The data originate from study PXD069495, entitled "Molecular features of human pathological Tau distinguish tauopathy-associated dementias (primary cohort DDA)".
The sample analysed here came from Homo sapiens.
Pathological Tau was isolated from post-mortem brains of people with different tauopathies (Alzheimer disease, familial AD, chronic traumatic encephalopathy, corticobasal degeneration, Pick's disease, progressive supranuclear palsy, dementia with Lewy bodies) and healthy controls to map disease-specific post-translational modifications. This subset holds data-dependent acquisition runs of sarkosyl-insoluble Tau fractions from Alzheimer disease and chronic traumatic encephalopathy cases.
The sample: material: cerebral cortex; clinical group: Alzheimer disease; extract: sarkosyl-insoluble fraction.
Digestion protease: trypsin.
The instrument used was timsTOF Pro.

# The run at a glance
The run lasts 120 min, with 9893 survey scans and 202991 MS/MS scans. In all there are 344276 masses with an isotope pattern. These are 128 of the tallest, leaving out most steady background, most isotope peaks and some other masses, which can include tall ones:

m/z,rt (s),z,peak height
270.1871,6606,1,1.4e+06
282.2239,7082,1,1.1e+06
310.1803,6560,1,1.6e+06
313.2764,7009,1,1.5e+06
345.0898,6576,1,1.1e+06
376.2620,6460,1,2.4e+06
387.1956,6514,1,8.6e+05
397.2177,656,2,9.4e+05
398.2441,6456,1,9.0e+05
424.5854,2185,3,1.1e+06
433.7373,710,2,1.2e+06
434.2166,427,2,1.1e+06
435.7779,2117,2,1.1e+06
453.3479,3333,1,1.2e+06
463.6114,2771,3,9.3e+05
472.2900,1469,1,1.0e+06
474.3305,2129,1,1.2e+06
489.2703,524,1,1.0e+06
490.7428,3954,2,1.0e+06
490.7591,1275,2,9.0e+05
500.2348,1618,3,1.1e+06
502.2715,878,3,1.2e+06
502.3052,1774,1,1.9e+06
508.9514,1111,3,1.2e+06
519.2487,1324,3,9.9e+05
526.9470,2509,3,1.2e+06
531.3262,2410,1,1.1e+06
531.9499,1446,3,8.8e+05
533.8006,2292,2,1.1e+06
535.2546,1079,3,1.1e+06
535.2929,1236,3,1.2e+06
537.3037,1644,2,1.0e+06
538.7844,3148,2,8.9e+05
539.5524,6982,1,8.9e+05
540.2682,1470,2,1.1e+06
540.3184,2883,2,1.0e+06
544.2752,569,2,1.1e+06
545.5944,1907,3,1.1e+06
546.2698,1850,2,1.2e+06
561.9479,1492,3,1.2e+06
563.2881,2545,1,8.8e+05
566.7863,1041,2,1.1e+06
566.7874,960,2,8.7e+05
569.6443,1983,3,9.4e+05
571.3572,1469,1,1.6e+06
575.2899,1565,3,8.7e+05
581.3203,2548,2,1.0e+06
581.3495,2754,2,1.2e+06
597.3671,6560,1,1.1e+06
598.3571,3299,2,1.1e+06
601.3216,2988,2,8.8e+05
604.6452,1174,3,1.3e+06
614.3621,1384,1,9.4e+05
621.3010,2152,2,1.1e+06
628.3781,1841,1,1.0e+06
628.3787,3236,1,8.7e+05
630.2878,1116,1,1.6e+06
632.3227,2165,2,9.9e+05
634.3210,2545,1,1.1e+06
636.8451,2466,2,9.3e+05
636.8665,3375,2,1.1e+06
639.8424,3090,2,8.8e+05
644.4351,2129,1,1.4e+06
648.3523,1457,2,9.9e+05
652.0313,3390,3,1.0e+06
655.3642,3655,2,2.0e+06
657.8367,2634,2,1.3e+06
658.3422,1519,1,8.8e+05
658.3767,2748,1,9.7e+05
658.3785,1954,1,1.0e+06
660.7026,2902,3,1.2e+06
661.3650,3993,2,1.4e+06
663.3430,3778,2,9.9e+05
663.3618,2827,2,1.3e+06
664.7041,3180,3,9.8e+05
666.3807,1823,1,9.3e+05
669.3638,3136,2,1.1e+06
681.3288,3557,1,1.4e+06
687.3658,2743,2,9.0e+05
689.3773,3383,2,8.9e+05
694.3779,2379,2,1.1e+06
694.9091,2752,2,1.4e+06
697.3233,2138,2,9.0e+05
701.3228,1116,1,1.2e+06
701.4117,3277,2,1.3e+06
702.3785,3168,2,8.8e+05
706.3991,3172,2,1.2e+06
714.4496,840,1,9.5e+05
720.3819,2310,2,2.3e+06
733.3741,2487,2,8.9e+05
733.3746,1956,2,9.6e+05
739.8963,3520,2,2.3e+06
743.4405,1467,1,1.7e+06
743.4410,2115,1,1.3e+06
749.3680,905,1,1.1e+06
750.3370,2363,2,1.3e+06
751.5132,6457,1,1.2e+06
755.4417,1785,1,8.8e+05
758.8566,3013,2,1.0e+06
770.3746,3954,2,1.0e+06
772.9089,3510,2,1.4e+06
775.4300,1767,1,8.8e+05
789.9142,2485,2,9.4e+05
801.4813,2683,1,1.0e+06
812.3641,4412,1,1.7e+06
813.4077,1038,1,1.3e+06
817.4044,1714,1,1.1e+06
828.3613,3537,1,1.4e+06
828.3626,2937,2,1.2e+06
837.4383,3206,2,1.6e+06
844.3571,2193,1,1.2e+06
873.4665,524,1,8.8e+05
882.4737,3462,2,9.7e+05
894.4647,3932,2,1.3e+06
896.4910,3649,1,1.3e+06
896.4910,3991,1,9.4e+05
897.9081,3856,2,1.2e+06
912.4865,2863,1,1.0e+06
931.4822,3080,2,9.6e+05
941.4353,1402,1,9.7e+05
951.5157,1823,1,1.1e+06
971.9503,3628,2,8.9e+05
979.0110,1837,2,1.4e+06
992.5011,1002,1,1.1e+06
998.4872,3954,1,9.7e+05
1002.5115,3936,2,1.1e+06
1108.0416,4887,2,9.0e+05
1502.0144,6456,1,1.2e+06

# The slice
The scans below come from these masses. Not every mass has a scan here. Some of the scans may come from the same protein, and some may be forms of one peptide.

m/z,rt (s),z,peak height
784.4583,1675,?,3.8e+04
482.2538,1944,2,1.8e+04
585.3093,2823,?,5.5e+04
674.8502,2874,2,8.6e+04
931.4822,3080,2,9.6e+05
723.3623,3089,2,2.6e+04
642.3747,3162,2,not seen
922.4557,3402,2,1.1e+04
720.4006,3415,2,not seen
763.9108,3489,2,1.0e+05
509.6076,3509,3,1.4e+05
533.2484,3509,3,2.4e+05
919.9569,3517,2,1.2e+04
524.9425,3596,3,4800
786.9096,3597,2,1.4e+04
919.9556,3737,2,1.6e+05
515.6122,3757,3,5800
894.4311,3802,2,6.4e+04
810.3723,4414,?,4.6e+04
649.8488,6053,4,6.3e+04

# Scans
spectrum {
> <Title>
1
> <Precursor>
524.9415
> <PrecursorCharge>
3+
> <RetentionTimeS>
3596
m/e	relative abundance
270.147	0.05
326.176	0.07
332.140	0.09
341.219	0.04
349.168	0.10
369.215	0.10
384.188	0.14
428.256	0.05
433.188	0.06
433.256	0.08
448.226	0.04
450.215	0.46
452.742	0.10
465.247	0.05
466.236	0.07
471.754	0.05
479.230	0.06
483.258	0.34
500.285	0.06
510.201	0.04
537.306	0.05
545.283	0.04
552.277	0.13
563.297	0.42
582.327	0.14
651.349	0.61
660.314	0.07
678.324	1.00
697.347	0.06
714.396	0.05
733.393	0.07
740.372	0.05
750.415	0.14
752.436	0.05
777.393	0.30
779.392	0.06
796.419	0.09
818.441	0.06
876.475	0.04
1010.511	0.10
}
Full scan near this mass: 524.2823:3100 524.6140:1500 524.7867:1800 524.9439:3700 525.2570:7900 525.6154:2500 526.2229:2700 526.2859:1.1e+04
Best match: VPTANVS[+27.9949]VVDLTC[+71.0371]R
Confidence: 0.90
From: Glyceraldehyde-3-phosphate dehydrogenase (GAPDH, P04406)
Peak annotations: int. PTA (270.147) | y2-NH3 (332.140) | a4 (341.219) | y2 (349.168) | b4 (369.215) | int. PTAN (384.188) | y3-NH3 (433.188) | y3 (450.215) | b5-H2O (465.247) | b5-NH3 (466.236) | b5 (483.258) | y4-H2O (545.283) | y4 (563.297) | b6 (582.327) | y5-H2O (660.314) | y5 (678.324) | b7 (697.347) | y6 (777.393) | b8-NH3 (779.392) | b8 (796.419) | y7 (876.475) | b10 (1010.511)

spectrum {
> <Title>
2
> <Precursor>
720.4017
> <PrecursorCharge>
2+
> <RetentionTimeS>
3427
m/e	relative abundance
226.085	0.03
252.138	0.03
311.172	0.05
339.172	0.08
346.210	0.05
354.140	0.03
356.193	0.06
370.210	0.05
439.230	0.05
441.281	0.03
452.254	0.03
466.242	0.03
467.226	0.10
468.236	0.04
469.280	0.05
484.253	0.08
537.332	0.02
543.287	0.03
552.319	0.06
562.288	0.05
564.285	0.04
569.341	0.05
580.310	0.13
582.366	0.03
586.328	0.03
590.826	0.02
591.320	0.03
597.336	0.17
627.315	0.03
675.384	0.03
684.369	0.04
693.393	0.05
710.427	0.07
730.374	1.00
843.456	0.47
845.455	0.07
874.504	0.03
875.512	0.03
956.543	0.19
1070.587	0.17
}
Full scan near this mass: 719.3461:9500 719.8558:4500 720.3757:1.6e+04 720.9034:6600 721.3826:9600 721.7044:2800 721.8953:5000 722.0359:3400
Best match: GALQNIIPAS[+27.9949]TGAAK
Confidence: 0.30
Close rivals: GALQNIIPAST[+27.9949]GAAK, 0.10; something unlisted, 0.60
The doubt is over which residue is modified.
From: Glyceraldehyde-3-phosphate dehydrogenase (GAPDH, P04406), if the peptide is right
Peak annotations, assuming the first: y4 (346.210) | int. LQN (356.193) | b4 (370.210) | b5-H2O (466.242) | b5-NH3 (467.226) | int. LQNI (469.280) | b5 (484.253) | y6 (562.288) | a6 (569.341) | b6-NH3 (580.310) | y12-H2O++ (590.826) | y12-NH3++ (591.320) | b6 (597.336) | b7-NH3 (693.393) | b7 (710.427) | y8 (730.374) | y9 (843.456) | y10 (956.543) | y11 (1070.587)

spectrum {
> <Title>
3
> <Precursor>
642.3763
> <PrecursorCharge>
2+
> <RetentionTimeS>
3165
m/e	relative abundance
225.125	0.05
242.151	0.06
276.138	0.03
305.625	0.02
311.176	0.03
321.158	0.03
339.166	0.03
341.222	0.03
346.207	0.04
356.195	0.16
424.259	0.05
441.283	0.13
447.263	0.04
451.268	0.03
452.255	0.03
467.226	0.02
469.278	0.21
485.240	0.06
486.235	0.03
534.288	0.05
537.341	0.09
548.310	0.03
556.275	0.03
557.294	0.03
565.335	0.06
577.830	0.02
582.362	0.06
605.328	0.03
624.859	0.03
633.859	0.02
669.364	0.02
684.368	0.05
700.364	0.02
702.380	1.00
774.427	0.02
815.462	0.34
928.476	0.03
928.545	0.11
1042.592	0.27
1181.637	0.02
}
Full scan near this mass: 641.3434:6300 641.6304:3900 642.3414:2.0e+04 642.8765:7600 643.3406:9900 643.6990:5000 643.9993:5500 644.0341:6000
Best match: LQNIIPASTGAAK
Confidence: 0.99
From: Glyceraldehyde-3-phosphate dehydrogenase (GAPDH, P04406)
Peak annotations: b2-NH3 (225.125) | b2 (242.151) | b3-NH3 (339.166) | int. NII (341.222) | y4 (346.207) | b3 (356.195) | a4 (441.283) | y5 (447.263) | b4-H2O (451.268) | b4-NH3 (452.255) | b4 (469.278) | int. PASTGA (485.240) | y6 (534.288) | b5-NH3 (565.335) | b5 (582.362) | y7 (605.328) | prec-NH3++ (633.859) | y8-H2O (684.368) | y8 (702.380) | y9 (815.462) | y10 (928.545) | y11 (1042.592)

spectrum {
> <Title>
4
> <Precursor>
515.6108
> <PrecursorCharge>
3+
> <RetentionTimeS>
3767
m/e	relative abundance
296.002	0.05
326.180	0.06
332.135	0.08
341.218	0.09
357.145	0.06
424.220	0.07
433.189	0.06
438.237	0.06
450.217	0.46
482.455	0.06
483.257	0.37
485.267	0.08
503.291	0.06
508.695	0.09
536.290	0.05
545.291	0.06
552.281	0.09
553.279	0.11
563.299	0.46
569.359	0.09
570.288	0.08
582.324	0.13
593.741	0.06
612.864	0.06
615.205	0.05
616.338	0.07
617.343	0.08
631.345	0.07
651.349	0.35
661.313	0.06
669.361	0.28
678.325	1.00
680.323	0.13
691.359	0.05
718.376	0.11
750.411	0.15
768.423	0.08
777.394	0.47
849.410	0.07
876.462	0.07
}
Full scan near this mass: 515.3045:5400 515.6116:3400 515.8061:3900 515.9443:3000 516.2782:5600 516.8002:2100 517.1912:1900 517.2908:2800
Relative to scan 1, the neutral mass is about 27.99 Da lighter. Recurring here: scan 1's b5, b6, y3, y4, y5, y6 and y7. Shifted by that mass: scan 1's b7 to 669.361, b8 to 768.423.
Best match: VPTANVSVVDLTC[+71.0371]R
Confidence: 0.98
From: Glyceraldehyde-3-phosphate dehydrogenase (GAPDH, P04406)
Peak annotations: y2-NH3 (332.135) | y3-NH3 (433.189) | y3 (450.217) | b5 (483.257) | y4-H2O (545.291) | y4 (563.299) | int. PTANVS (570.288) | b6 (582.324) | b7-H2O (651.349) | b7 (669.361) | y5 (678.325) | b8-H2O (750.411) | b8 (768.423) | y6 (777.394) | y7 (876.462)

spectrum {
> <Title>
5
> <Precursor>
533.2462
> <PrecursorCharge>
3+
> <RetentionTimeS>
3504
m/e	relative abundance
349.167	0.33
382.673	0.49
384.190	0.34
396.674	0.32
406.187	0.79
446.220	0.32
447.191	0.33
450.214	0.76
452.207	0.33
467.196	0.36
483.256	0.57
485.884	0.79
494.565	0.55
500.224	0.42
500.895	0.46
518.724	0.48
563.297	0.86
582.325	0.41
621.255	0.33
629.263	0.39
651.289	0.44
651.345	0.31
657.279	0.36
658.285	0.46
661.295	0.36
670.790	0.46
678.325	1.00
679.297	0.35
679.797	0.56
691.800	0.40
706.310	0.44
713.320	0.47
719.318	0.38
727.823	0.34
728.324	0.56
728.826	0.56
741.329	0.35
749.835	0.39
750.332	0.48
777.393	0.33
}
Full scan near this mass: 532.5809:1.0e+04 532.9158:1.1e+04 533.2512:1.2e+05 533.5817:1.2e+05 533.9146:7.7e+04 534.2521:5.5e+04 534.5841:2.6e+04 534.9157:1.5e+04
Best match: no reliable match

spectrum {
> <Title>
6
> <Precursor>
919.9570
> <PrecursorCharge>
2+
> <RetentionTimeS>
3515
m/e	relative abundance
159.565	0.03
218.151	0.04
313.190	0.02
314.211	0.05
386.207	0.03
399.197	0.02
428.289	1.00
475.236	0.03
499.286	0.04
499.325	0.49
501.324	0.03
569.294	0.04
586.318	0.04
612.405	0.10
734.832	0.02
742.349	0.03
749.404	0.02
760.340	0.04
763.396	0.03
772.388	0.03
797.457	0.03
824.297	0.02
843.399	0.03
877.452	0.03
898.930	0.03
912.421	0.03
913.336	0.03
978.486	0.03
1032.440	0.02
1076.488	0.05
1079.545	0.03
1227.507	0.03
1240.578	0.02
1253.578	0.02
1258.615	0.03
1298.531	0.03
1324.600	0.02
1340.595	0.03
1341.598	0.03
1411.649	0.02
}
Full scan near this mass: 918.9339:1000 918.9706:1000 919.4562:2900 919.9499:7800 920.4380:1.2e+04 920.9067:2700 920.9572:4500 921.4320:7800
Best match: IISNASC[+71.0371]TTNC[+47.9847]LAPLAK
Confidence: 0.90
From: Glyceraldehyde-3-phosphate dehydrogenase (GAPDH, P04406)
Peak annotations: y2 (218.151) | b3 (314.211) | int. ISNA (386.207) | y4 (428.289) | b5 (499.286) | y5 (499.325) | b6-NH3 (569.294) | b6 (586.318) | y6 (612.405) | b7-H2O (742.349) | y7 (763.396) | b8-H2O (843.399) | y8 (877.452) | y9 (978.486) | b10 (1076.488) | y10 (1079.545) | b11 (1227.507) | y11 (1253.578) | b12 (1340.595) | b12 13C (1341.598) | y13 (1411.649)

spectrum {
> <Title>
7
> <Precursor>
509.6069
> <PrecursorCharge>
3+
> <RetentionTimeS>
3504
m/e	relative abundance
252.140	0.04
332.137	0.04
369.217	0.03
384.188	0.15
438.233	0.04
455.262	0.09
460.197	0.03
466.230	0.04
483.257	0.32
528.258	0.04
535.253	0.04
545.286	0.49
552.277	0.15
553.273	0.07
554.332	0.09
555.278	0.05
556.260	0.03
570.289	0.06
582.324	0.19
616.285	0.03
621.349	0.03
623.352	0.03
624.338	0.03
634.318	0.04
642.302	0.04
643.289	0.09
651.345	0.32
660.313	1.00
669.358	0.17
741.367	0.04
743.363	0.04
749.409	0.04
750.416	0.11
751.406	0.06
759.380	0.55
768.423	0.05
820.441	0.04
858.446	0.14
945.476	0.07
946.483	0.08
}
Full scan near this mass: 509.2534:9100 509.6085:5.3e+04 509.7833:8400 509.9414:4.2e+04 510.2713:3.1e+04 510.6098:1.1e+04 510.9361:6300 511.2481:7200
Against scan 4, this peptide measures about 18.01 Da lighter. Shared peaks include scan 4's b5, b6, b7 and b8. Shifted by that mass: scan 4's y4 to 545.286, y5 to 660.313, y6 to 759.380, y7 to 858.446.
Best match: VPTANVSVVDLT[-18.0106]C[+71.0371]R
Confidence: 0.85
Close rivals: something unlisted, 0.15
From: Glyceraldehyde-3-phosphate dehydrogenase (GAPDH, P04406)
Peak annotations: y2-NH3 (332.137) | b4 (369.217) | int. PTAN (384.188) | a5 (455.262) | b5-NH3 (466.230) | b5 (483.257) | y4-NH3 (528.258) | y4 (545.286) | a6 (554.332) | int. PTANVS (570.289) | b6 (582.324) | y5-H2O (642.302) | y5-NH3 (643.289) | b7-H2O (651.345) | y5 (660.313) | b7 (669.358) | y6-H2O (741.367) | b8-H2O (750.416) | b8-NH3 (751.406) | y6 (759.380) | b8 (768.423) | y7 (858.446) | y8 (945.476) | y8 13C (946.483)

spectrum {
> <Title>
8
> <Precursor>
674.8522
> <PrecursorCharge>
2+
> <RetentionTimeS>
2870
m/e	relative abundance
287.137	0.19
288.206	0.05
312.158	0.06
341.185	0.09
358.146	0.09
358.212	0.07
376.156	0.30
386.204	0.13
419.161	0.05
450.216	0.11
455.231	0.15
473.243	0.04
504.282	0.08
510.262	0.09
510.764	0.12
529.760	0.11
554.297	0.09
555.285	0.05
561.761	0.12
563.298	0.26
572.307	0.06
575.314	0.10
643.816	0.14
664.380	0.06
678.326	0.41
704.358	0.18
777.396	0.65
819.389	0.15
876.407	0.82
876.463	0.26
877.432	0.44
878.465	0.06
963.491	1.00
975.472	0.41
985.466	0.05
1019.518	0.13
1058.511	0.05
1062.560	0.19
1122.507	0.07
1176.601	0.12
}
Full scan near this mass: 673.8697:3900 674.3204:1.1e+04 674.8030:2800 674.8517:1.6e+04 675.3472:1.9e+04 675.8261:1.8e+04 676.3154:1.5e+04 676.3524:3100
Compared with scan 4, the neutral mass is about 196.12 Da lighter. The peaks in common include scan 4's y3, y4, y5, y6 and y7. Moved by the same mass: scan 4's b5 to 287.137 (b3 here), b6 to 386.204 (b4 here), b7 to 473.243 (b5 here), b8 to 572.307 (b6 here).
Best match: TANVSVVDLTC[+71.0371]R
Confidence: 0.99
From: Glyceraldehyde-3-phosphate dehydrogenase (GAPDH, P04406)
Peak annotations: b3 (287.137) | a4 (358.212) | b4 (386.204) | y3 (450.216) | b5-H2O (455.231) | b5 (473.243) | b6-H2O (554.297) | b6-NH3 (555.285) | y4 (563.298) | b6 (572.307) | y5 (678.326) | y6 (777.396) | y7 (876.463) | y8 (963.491) | y9 (1062.560) | y10 (1176.601)

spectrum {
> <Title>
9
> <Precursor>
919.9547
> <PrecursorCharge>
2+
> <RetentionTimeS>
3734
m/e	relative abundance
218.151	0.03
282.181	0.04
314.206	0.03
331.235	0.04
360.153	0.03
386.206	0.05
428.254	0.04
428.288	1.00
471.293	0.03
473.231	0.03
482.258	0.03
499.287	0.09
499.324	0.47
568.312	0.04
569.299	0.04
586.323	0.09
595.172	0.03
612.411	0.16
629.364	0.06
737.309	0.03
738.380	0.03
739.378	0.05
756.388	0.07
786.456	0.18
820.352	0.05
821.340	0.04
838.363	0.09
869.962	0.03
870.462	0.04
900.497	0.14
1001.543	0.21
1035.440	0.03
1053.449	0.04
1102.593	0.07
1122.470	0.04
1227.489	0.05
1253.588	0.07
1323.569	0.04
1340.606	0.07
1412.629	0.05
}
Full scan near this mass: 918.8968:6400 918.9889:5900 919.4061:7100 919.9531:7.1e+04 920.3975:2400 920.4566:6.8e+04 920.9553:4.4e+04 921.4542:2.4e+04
Same precursor as scan 6, but 4 min later. A modification may sit on another residue here, which would move the fragments between the two sites. The peaks in common include that scan's b6, b11, b12, y2, y4, y5, y6 and y11.
Best match: IISNASC[+47.9847]TTNC[+71.0371]LAPLAK
Confidence: 0.90
From: Glyceraldehyde-3-phosphate dehydrogenase (GAPDH, P04406)
Peak annotations: y2 (218.151) | int. LAP (282.181) | b3 (314.206) | y3 (331.235) | int. SNAS (360.153) | int. ISNA (386.206) | b4 (428.254) | y4 (428.288) | a5 (471.293) | b5-NH3 (482.258) | b5 (499.287) | y5 (499.324) | b6-H2O (568.312) | b6-NH3 (569.299) | b6 (586.323) | y6 (612.411) | b7 (737.309) | y7 (786.456) | b8-H2O (820.352) | b8-NH3 (821.340) | b8 (838.363) | y8 (900.497) | y9 (1001.543) | b10-H2O (1035.440) | b10 (1053.449) | y10 (1102.593) | b11 (1227.489) | y11 (1253.588) | b12-NH3 (1323.569) | b12 (1340.606)

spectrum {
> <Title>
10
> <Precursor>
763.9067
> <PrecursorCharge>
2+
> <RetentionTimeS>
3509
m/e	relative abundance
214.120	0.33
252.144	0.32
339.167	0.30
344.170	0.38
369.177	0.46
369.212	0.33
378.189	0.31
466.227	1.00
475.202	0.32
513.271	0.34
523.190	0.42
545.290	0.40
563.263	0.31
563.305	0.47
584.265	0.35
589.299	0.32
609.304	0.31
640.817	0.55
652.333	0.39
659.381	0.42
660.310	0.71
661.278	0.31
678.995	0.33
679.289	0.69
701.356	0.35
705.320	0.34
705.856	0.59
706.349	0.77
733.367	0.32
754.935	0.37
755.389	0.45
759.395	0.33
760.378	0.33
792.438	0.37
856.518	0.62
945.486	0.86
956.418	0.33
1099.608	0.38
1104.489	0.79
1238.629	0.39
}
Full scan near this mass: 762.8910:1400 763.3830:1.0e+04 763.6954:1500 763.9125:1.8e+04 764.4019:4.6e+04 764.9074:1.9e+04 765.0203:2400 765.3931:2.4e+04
Best match: VPTANVSVVDLT[-18.0106]C[+71.0371]R
Confidence: 0.30
Close rivals: VPTANVSVVD[-18.0106]LTC[+71.0371]R, 0.10; something unlisted, 0.60
The doubt is over which residue is modified.
From: Glyceraldehyde-3-phosphate dehydrogenase (GAPDH, P04406), if the peptide is right
Peak annotations, assuming the first: b4 (369.212) | b5-NH3 (466.227) | y4 (545.290) | b7-NH3 (652.333) | y5 (660.310) | y13-NH3++ (705.856) | prec-NH3++ (755.389) | y6 (759.395) | y8 (945.486)

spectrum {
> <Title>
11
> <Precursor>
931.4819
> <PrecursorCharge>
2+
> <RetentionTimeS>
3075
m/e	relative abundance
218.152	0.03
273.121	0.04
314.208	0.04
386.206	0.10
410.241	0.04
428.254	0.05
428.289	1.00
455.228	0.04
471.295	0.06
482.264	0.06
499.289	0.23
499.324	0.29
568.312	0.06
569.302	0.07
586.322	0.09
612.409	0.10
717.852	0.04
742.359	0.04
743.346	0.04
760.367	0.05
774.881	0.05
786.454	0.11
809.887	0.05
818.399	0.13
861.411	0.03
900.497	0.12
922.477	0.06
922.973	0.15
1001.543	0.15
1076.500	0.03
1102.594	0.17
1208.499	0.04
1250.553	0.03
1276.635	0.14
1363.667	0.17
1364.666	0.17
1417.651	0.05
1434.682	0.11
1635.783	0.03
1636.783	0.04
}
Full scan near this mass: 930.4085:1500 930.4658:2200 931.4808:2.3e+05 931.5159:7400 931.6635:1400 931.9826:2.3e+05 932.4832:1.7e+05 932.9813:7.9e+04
Against scan 6, this peptide measures about 23.05 Da heavier. Shared peaks include that scan's b3, b5, b6, b10, y2, y4, y5 and y6. Moved by the same mass: that scan's b11 to 1250.553, y7 to 786.454, y8 to 900.497, y9 to 1001.543, y10 to 1102.594.
Best match: IISNASC[+71.0371]TTNC[+71.0371]LAPLAK
Confidence: 0.99
From: Glyceraldehyde-3-phosphate dehydrogenase (GAPDH, P04406)
Peak annotations: y2 (218.152) | int. SNA (273.121) | b3 (314.208) | int. ISNA (386.206) | b4-H2O (410.241) | b4 (428.254) | y4 (428.289) | a5 (471.295) | b5-NH3 (482.264) | b5 (499.289) | y5 (499.324) | b6-H2O (568.312) | b6-NH3 (569.302) | b6 (586.322) | y6 (612.409) | y13++ (717.852) | b7-H2O (742.359) | b7-NH3 (743.346) | b7 (760.367) | y14++ (774.881) | y7 (786.454) | y15-NH3++ (809.887) | y15++ (818.399) | b8 (861.411) | y8 (900.497) | prec-H2O++ (922.477) | prec-NH3++ (922.973) | y9 (1001.543) | b10 (1076.500) | y10 (1102.594) | b11 (1250.553) | y11 (1276.635) | y12 (1363.667) | y12 13C (1364.666) | b13-NH3 (1417.651) | b13 (1434.682) | y15 (1635.783) | y15 13C (1636.783)

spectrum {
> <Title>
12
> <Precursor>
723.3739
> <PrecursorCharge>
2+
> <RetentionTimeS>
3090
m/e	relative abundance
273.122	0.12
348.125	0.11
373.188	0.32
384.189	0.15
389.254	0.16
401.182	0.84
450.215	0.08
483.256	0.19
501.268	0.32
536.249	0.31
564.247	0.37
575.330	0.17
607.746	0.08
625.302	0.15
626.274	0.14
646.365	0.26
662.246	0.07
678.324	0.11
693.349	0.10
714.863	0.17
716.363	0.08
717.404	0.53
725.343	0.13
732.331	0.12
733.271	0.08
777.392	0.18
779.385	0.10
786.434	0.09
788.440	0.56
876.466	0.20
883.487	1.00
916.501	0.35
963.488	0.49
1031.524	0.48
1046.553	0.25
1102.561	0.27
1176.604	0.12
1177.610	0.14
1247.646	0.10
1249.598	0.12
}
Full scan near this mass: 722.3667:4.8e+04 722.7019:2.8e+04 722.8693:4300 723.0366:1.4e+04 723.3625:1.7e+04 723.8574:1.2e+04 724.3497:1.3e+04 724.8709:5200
Compared with scan 8, this peptide measures about 97.04 Da heavier. Recurring here: that scan's y3, y5, y6, y7, y8 and y10. Shifted by that mass: scan 8's b3 to 384.189 (b4 here), b4 to 483.256 (b5 here).
Best match: PTANVSVVDLTC[+71.0371]R
Confidence: 0.99
From: Glyceraldehyde-3-phosphate dehydrogenase (GAPDH, P04406)
Peak annotations: b4 (384.189) | y3 (450.215) | b5 (483.256) | y5 (678.324) | prec-NH3++ (714.863) | y6 (777.392) | y7 (876.466) | y8 (963.488) | y10 (1176.604) | y10 13C (1177.610) | y11 (1247.646)

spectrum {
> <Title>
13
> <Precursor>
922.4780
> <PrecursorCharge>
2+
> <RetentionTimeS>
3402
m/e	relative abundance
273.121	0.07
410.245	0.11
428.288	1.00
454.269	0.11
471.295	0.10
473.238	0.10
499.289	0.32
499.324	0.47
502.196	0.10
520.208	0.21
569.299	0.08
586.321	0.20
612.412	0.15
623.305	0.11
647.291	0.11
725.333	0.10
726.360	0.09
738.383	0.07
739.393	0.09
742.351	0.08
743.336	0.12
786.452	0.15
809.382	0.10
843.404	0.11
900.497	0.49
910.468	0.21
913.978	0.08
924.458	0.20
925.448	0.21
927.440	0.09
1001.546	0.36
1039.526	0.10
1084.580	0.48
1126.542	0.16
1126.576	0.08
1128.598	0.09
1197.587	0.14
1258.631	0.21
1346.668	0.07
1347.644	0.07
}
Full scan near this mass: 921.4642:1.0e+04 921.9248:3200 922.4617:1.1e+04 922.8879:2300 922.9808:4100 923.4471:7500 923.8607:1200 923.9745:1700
Against scan 11, the neutral mass is about 18.01 Da lighter. Shared peaks include that scan's b5, b6, y4, y5, y6, y7, y8 and y9. Shifted by that mass, divided by the ion's charge: scan 11's b8 to 843.404, y10 to 1084.580, y11 to 1258.631, y15++ to 809.382.
Best match: IISNASC[+71.0371]T[-18.0106]TNC[+71.0371]LAPLAK
Confidence: 0.90
From: Glyceraldehyde-3-phosphate dehydrogenase (GAPDH, P04406)
Peak annotations: int. SNA (273.121) | b4-H2O (410.245) | y4 (428.288) | a5 (471.295) | b5 (499.289) | y5 (499.324) | b6-NH3 (569.299) | b6 (586.321) | y6 (612.412) | b7-H2O (742.351) | b7-NH3 (743.336) | y7 (786.452) | y15++ (809.382) | b8 (843.404) | y8 (900.497) | y9 (1001.546) | y10 (1084.580) | y11 (1258.631)

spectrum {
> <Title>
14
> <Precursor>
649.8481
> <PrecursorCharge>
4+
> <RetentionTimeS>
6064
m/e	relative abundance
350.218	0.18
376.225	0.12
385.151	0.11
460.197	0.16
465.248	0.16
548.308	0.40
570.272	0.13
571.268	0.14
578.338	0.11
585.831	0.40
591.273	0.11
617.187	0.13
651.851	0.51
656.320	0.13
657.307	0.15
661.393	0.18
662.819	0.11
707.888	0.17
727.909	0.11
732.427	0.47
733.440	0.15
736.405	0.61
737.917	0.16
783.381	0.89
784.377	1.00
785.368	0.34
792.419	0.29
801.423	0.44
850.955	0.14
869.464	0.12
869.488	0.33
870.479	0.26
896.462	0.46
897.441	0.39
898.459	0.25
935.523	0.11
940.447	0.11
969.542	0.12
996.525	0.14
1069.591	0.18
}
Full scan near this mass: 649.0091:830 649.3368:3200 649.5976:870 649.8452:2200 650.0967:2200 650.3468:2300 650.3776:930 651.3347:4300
Best match: VIHDNFGIVEGLMTTVHAITATQK picked at isotope +1
Confidence: 0.65
Close rivals: VIHDN[+0.9840]FGIVEGLMTTVHAITATQK, 0.10; something unlisted, 0.25
Deamidation and a 13C precursor both add about 1 Da.
From: Glyceraldehyde-3-phosphate dehydrogenase (GAPDH, P04406), if the peptide is right
Peak annotations, assuming the first: b3 (350.218) | y3 (376.225) | b4 (465.248) | y5 (548.308) | y11++ (585.831) | y6 (661.393) | y13++ (707.888) | y7 (732.427) | y14++ (736.405) | b7 (783.381) | b7 13C (784.377) | y15-NH3++ (792.419) | y8 (869.488) | b8 (896.462) | y18++ (935.523) | y10 (1069.591)

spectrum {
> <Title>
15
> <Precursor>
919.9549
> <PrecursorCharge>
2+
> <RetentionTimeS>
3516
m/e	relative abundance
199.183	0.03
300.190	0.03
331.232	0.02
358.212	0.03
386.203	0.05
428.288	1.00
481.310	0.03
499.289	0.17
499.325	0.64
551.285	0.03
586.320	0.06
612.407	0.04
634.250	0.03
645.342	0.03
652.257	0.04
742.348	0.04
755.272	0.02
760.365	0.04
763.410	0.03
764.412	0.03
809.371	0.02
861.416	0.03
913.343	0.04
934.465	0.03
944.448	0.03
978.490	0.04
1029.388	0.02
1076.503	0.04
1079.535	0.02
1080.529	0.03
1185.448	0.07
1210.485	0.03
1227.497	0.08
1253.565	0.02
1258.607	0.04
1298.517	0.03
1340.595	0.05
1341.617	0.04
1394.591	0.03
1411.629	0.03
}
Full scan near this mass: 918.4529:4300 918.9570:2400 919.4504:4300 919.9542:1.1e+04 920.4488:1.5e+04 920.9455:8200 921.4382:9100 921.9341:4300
The same precursor as scan 9, but 4 min earlier. A modification may sit on another residue here, which would move the fragments between the two sites. Recurring here: that scan's b5, b6, b11, b12, y3, y4, y5 and y6.
Best match: IISNASC[+71.0371]TTNC[+47.9847]LAPLAK
Confidence: 0.90
From: Glyceraldehyde-3-phosphate dehydrogenase (GAPDH, P04406)
Peak annotations: a2 (199.183) | y3 (331.232) | int. ISNA (386.203) | y4 (428.288) | b5 (499.289) | y5 (499.325) | b6 (586.320) | y6 (612.407) | b7-H2O (742.348) | b7 (760.365) | y7 (763.410) | b8 (861.416) | b9-H2O (944.448) | y9 (978.490) | b10 (1076.503) | y10 (1079.535) | b11-NH3 (1210.485) | b11 (1227.497) | b12 (1340.595) | b13-NH3 (1394.591) | b13 (1411.629)

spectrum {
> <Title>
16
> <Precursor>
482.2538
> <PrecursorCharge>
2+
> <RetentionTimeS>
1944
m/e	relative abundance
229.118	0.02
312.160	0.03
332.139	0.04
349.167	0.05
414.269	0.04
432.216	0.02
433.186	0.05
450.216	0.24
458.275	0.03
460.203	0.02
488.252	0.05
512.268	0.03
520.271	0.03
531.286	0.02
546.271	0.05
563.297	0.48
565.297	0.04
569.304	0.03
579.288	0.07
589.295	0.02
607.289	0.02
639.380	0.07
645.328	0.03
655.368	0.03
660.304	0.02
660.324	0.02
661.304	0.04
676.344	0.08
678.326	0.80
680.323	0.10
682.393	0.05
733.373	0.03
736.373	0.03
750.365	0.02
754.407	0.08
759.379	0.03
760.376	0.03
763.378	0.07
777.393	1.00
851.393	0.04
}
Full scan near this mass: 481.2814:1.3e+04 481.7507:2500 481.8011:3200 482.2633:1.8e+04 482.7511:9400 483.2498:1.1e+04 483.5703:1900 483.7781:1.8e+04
Against scan 8, this peptide measures about 385.20 Da lighter. Shared peaks include that scan's y3, y4, y5 and y6.
Best match: SVVDLTC[+71.0371]R
Confidence: 0.99
From: Glyceraldehyde-3-phosphate dehydrogenase (GAPDH, P04406) (or a close relative)
Peak annotations: int. DL (229.118) | y2-NH3 (332.139) | y2 (349.167) | y3-NH3 (433.186) | y3 (450.216) | y4-NH3 (546.271) | y4 (563.297) | y5-NH3 (661.304) | y5 (678.326) | y6-H2O (759.379) | y6-NH3 (760.376) | y6 (777.393)

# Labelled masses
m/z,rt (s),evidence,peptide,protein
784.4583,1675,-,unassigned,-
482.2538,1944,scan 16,SVVDLTC[+71.0371]R,GAPDH (or a close relative)
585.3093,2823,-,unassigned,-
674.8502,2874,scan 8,TANVSVVDLTC[+71.0371]R,GAPDH
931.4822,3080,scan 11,IISNASC[+71.0371]TTNC[+71.0371]LAPLAK,GAPDH
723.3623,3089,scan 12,PTANVSVVDLTC[+71.0371]R,GAPDH
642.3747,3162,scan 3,LQNIIPASTGAAK,GAPDH
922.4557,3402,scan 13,IISNASC[+71.0371]T[-18.0106]TNC[+71.0371]LAPLAK,GAPDH
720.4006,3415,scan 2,GALQNIIPAS[+27.9949]TGAAK (only a guess),"GAPDH, if the peptide is right"
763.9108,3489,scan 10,VPTANVSVVDLT[-18.0106]C[+71.0371]R (only a guess),"GAPDH, if the peptide is right"
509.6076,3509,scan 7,VPTANVSVVDLT[-18.0106]C[+71.0371]R,GAPDH
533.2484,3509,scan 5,unassigned,-
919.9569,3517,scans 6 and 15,IISNASC[+71.0371]TTNC[+47.9847]LAPLAK,GAPDH
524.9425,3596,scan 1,VPTANVS[+27.9949]VVDLTC[+71.0371]R,GAPDH
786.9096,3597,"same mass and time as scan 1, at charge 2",VPTANVS[+27.9949]VVDLTC[+71.0371]R,GAPDH
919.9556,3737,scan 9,IISNASC[+47.9847]TTNC[+71.0371]LAPLAK,GAPDH
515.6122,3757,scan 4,VPTANVSVVDLTC[+71.0371]R,GAPDH
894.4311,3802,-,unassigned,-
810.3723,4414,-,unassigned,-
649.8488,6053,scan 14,VIHDNFGIVEGLMTTVHAITATQK picked at isotope +1 (uncertain),"GAPDH, if the peptide is right"

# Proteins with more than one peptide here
- Scans 1, 3, 4, 6, 7, 8, 9, 11, 12, 13, 15 and 16: 6 peptides of Glyceraldehyde-3-phosphate dehydrogenase (GAPDH, P04406). These scans cover residues 146-162, 203-215 and 235-248 of its 335 residues. 1 of the peptides could also come from a close relative. Scans 2, 10 and 14 may belong here too.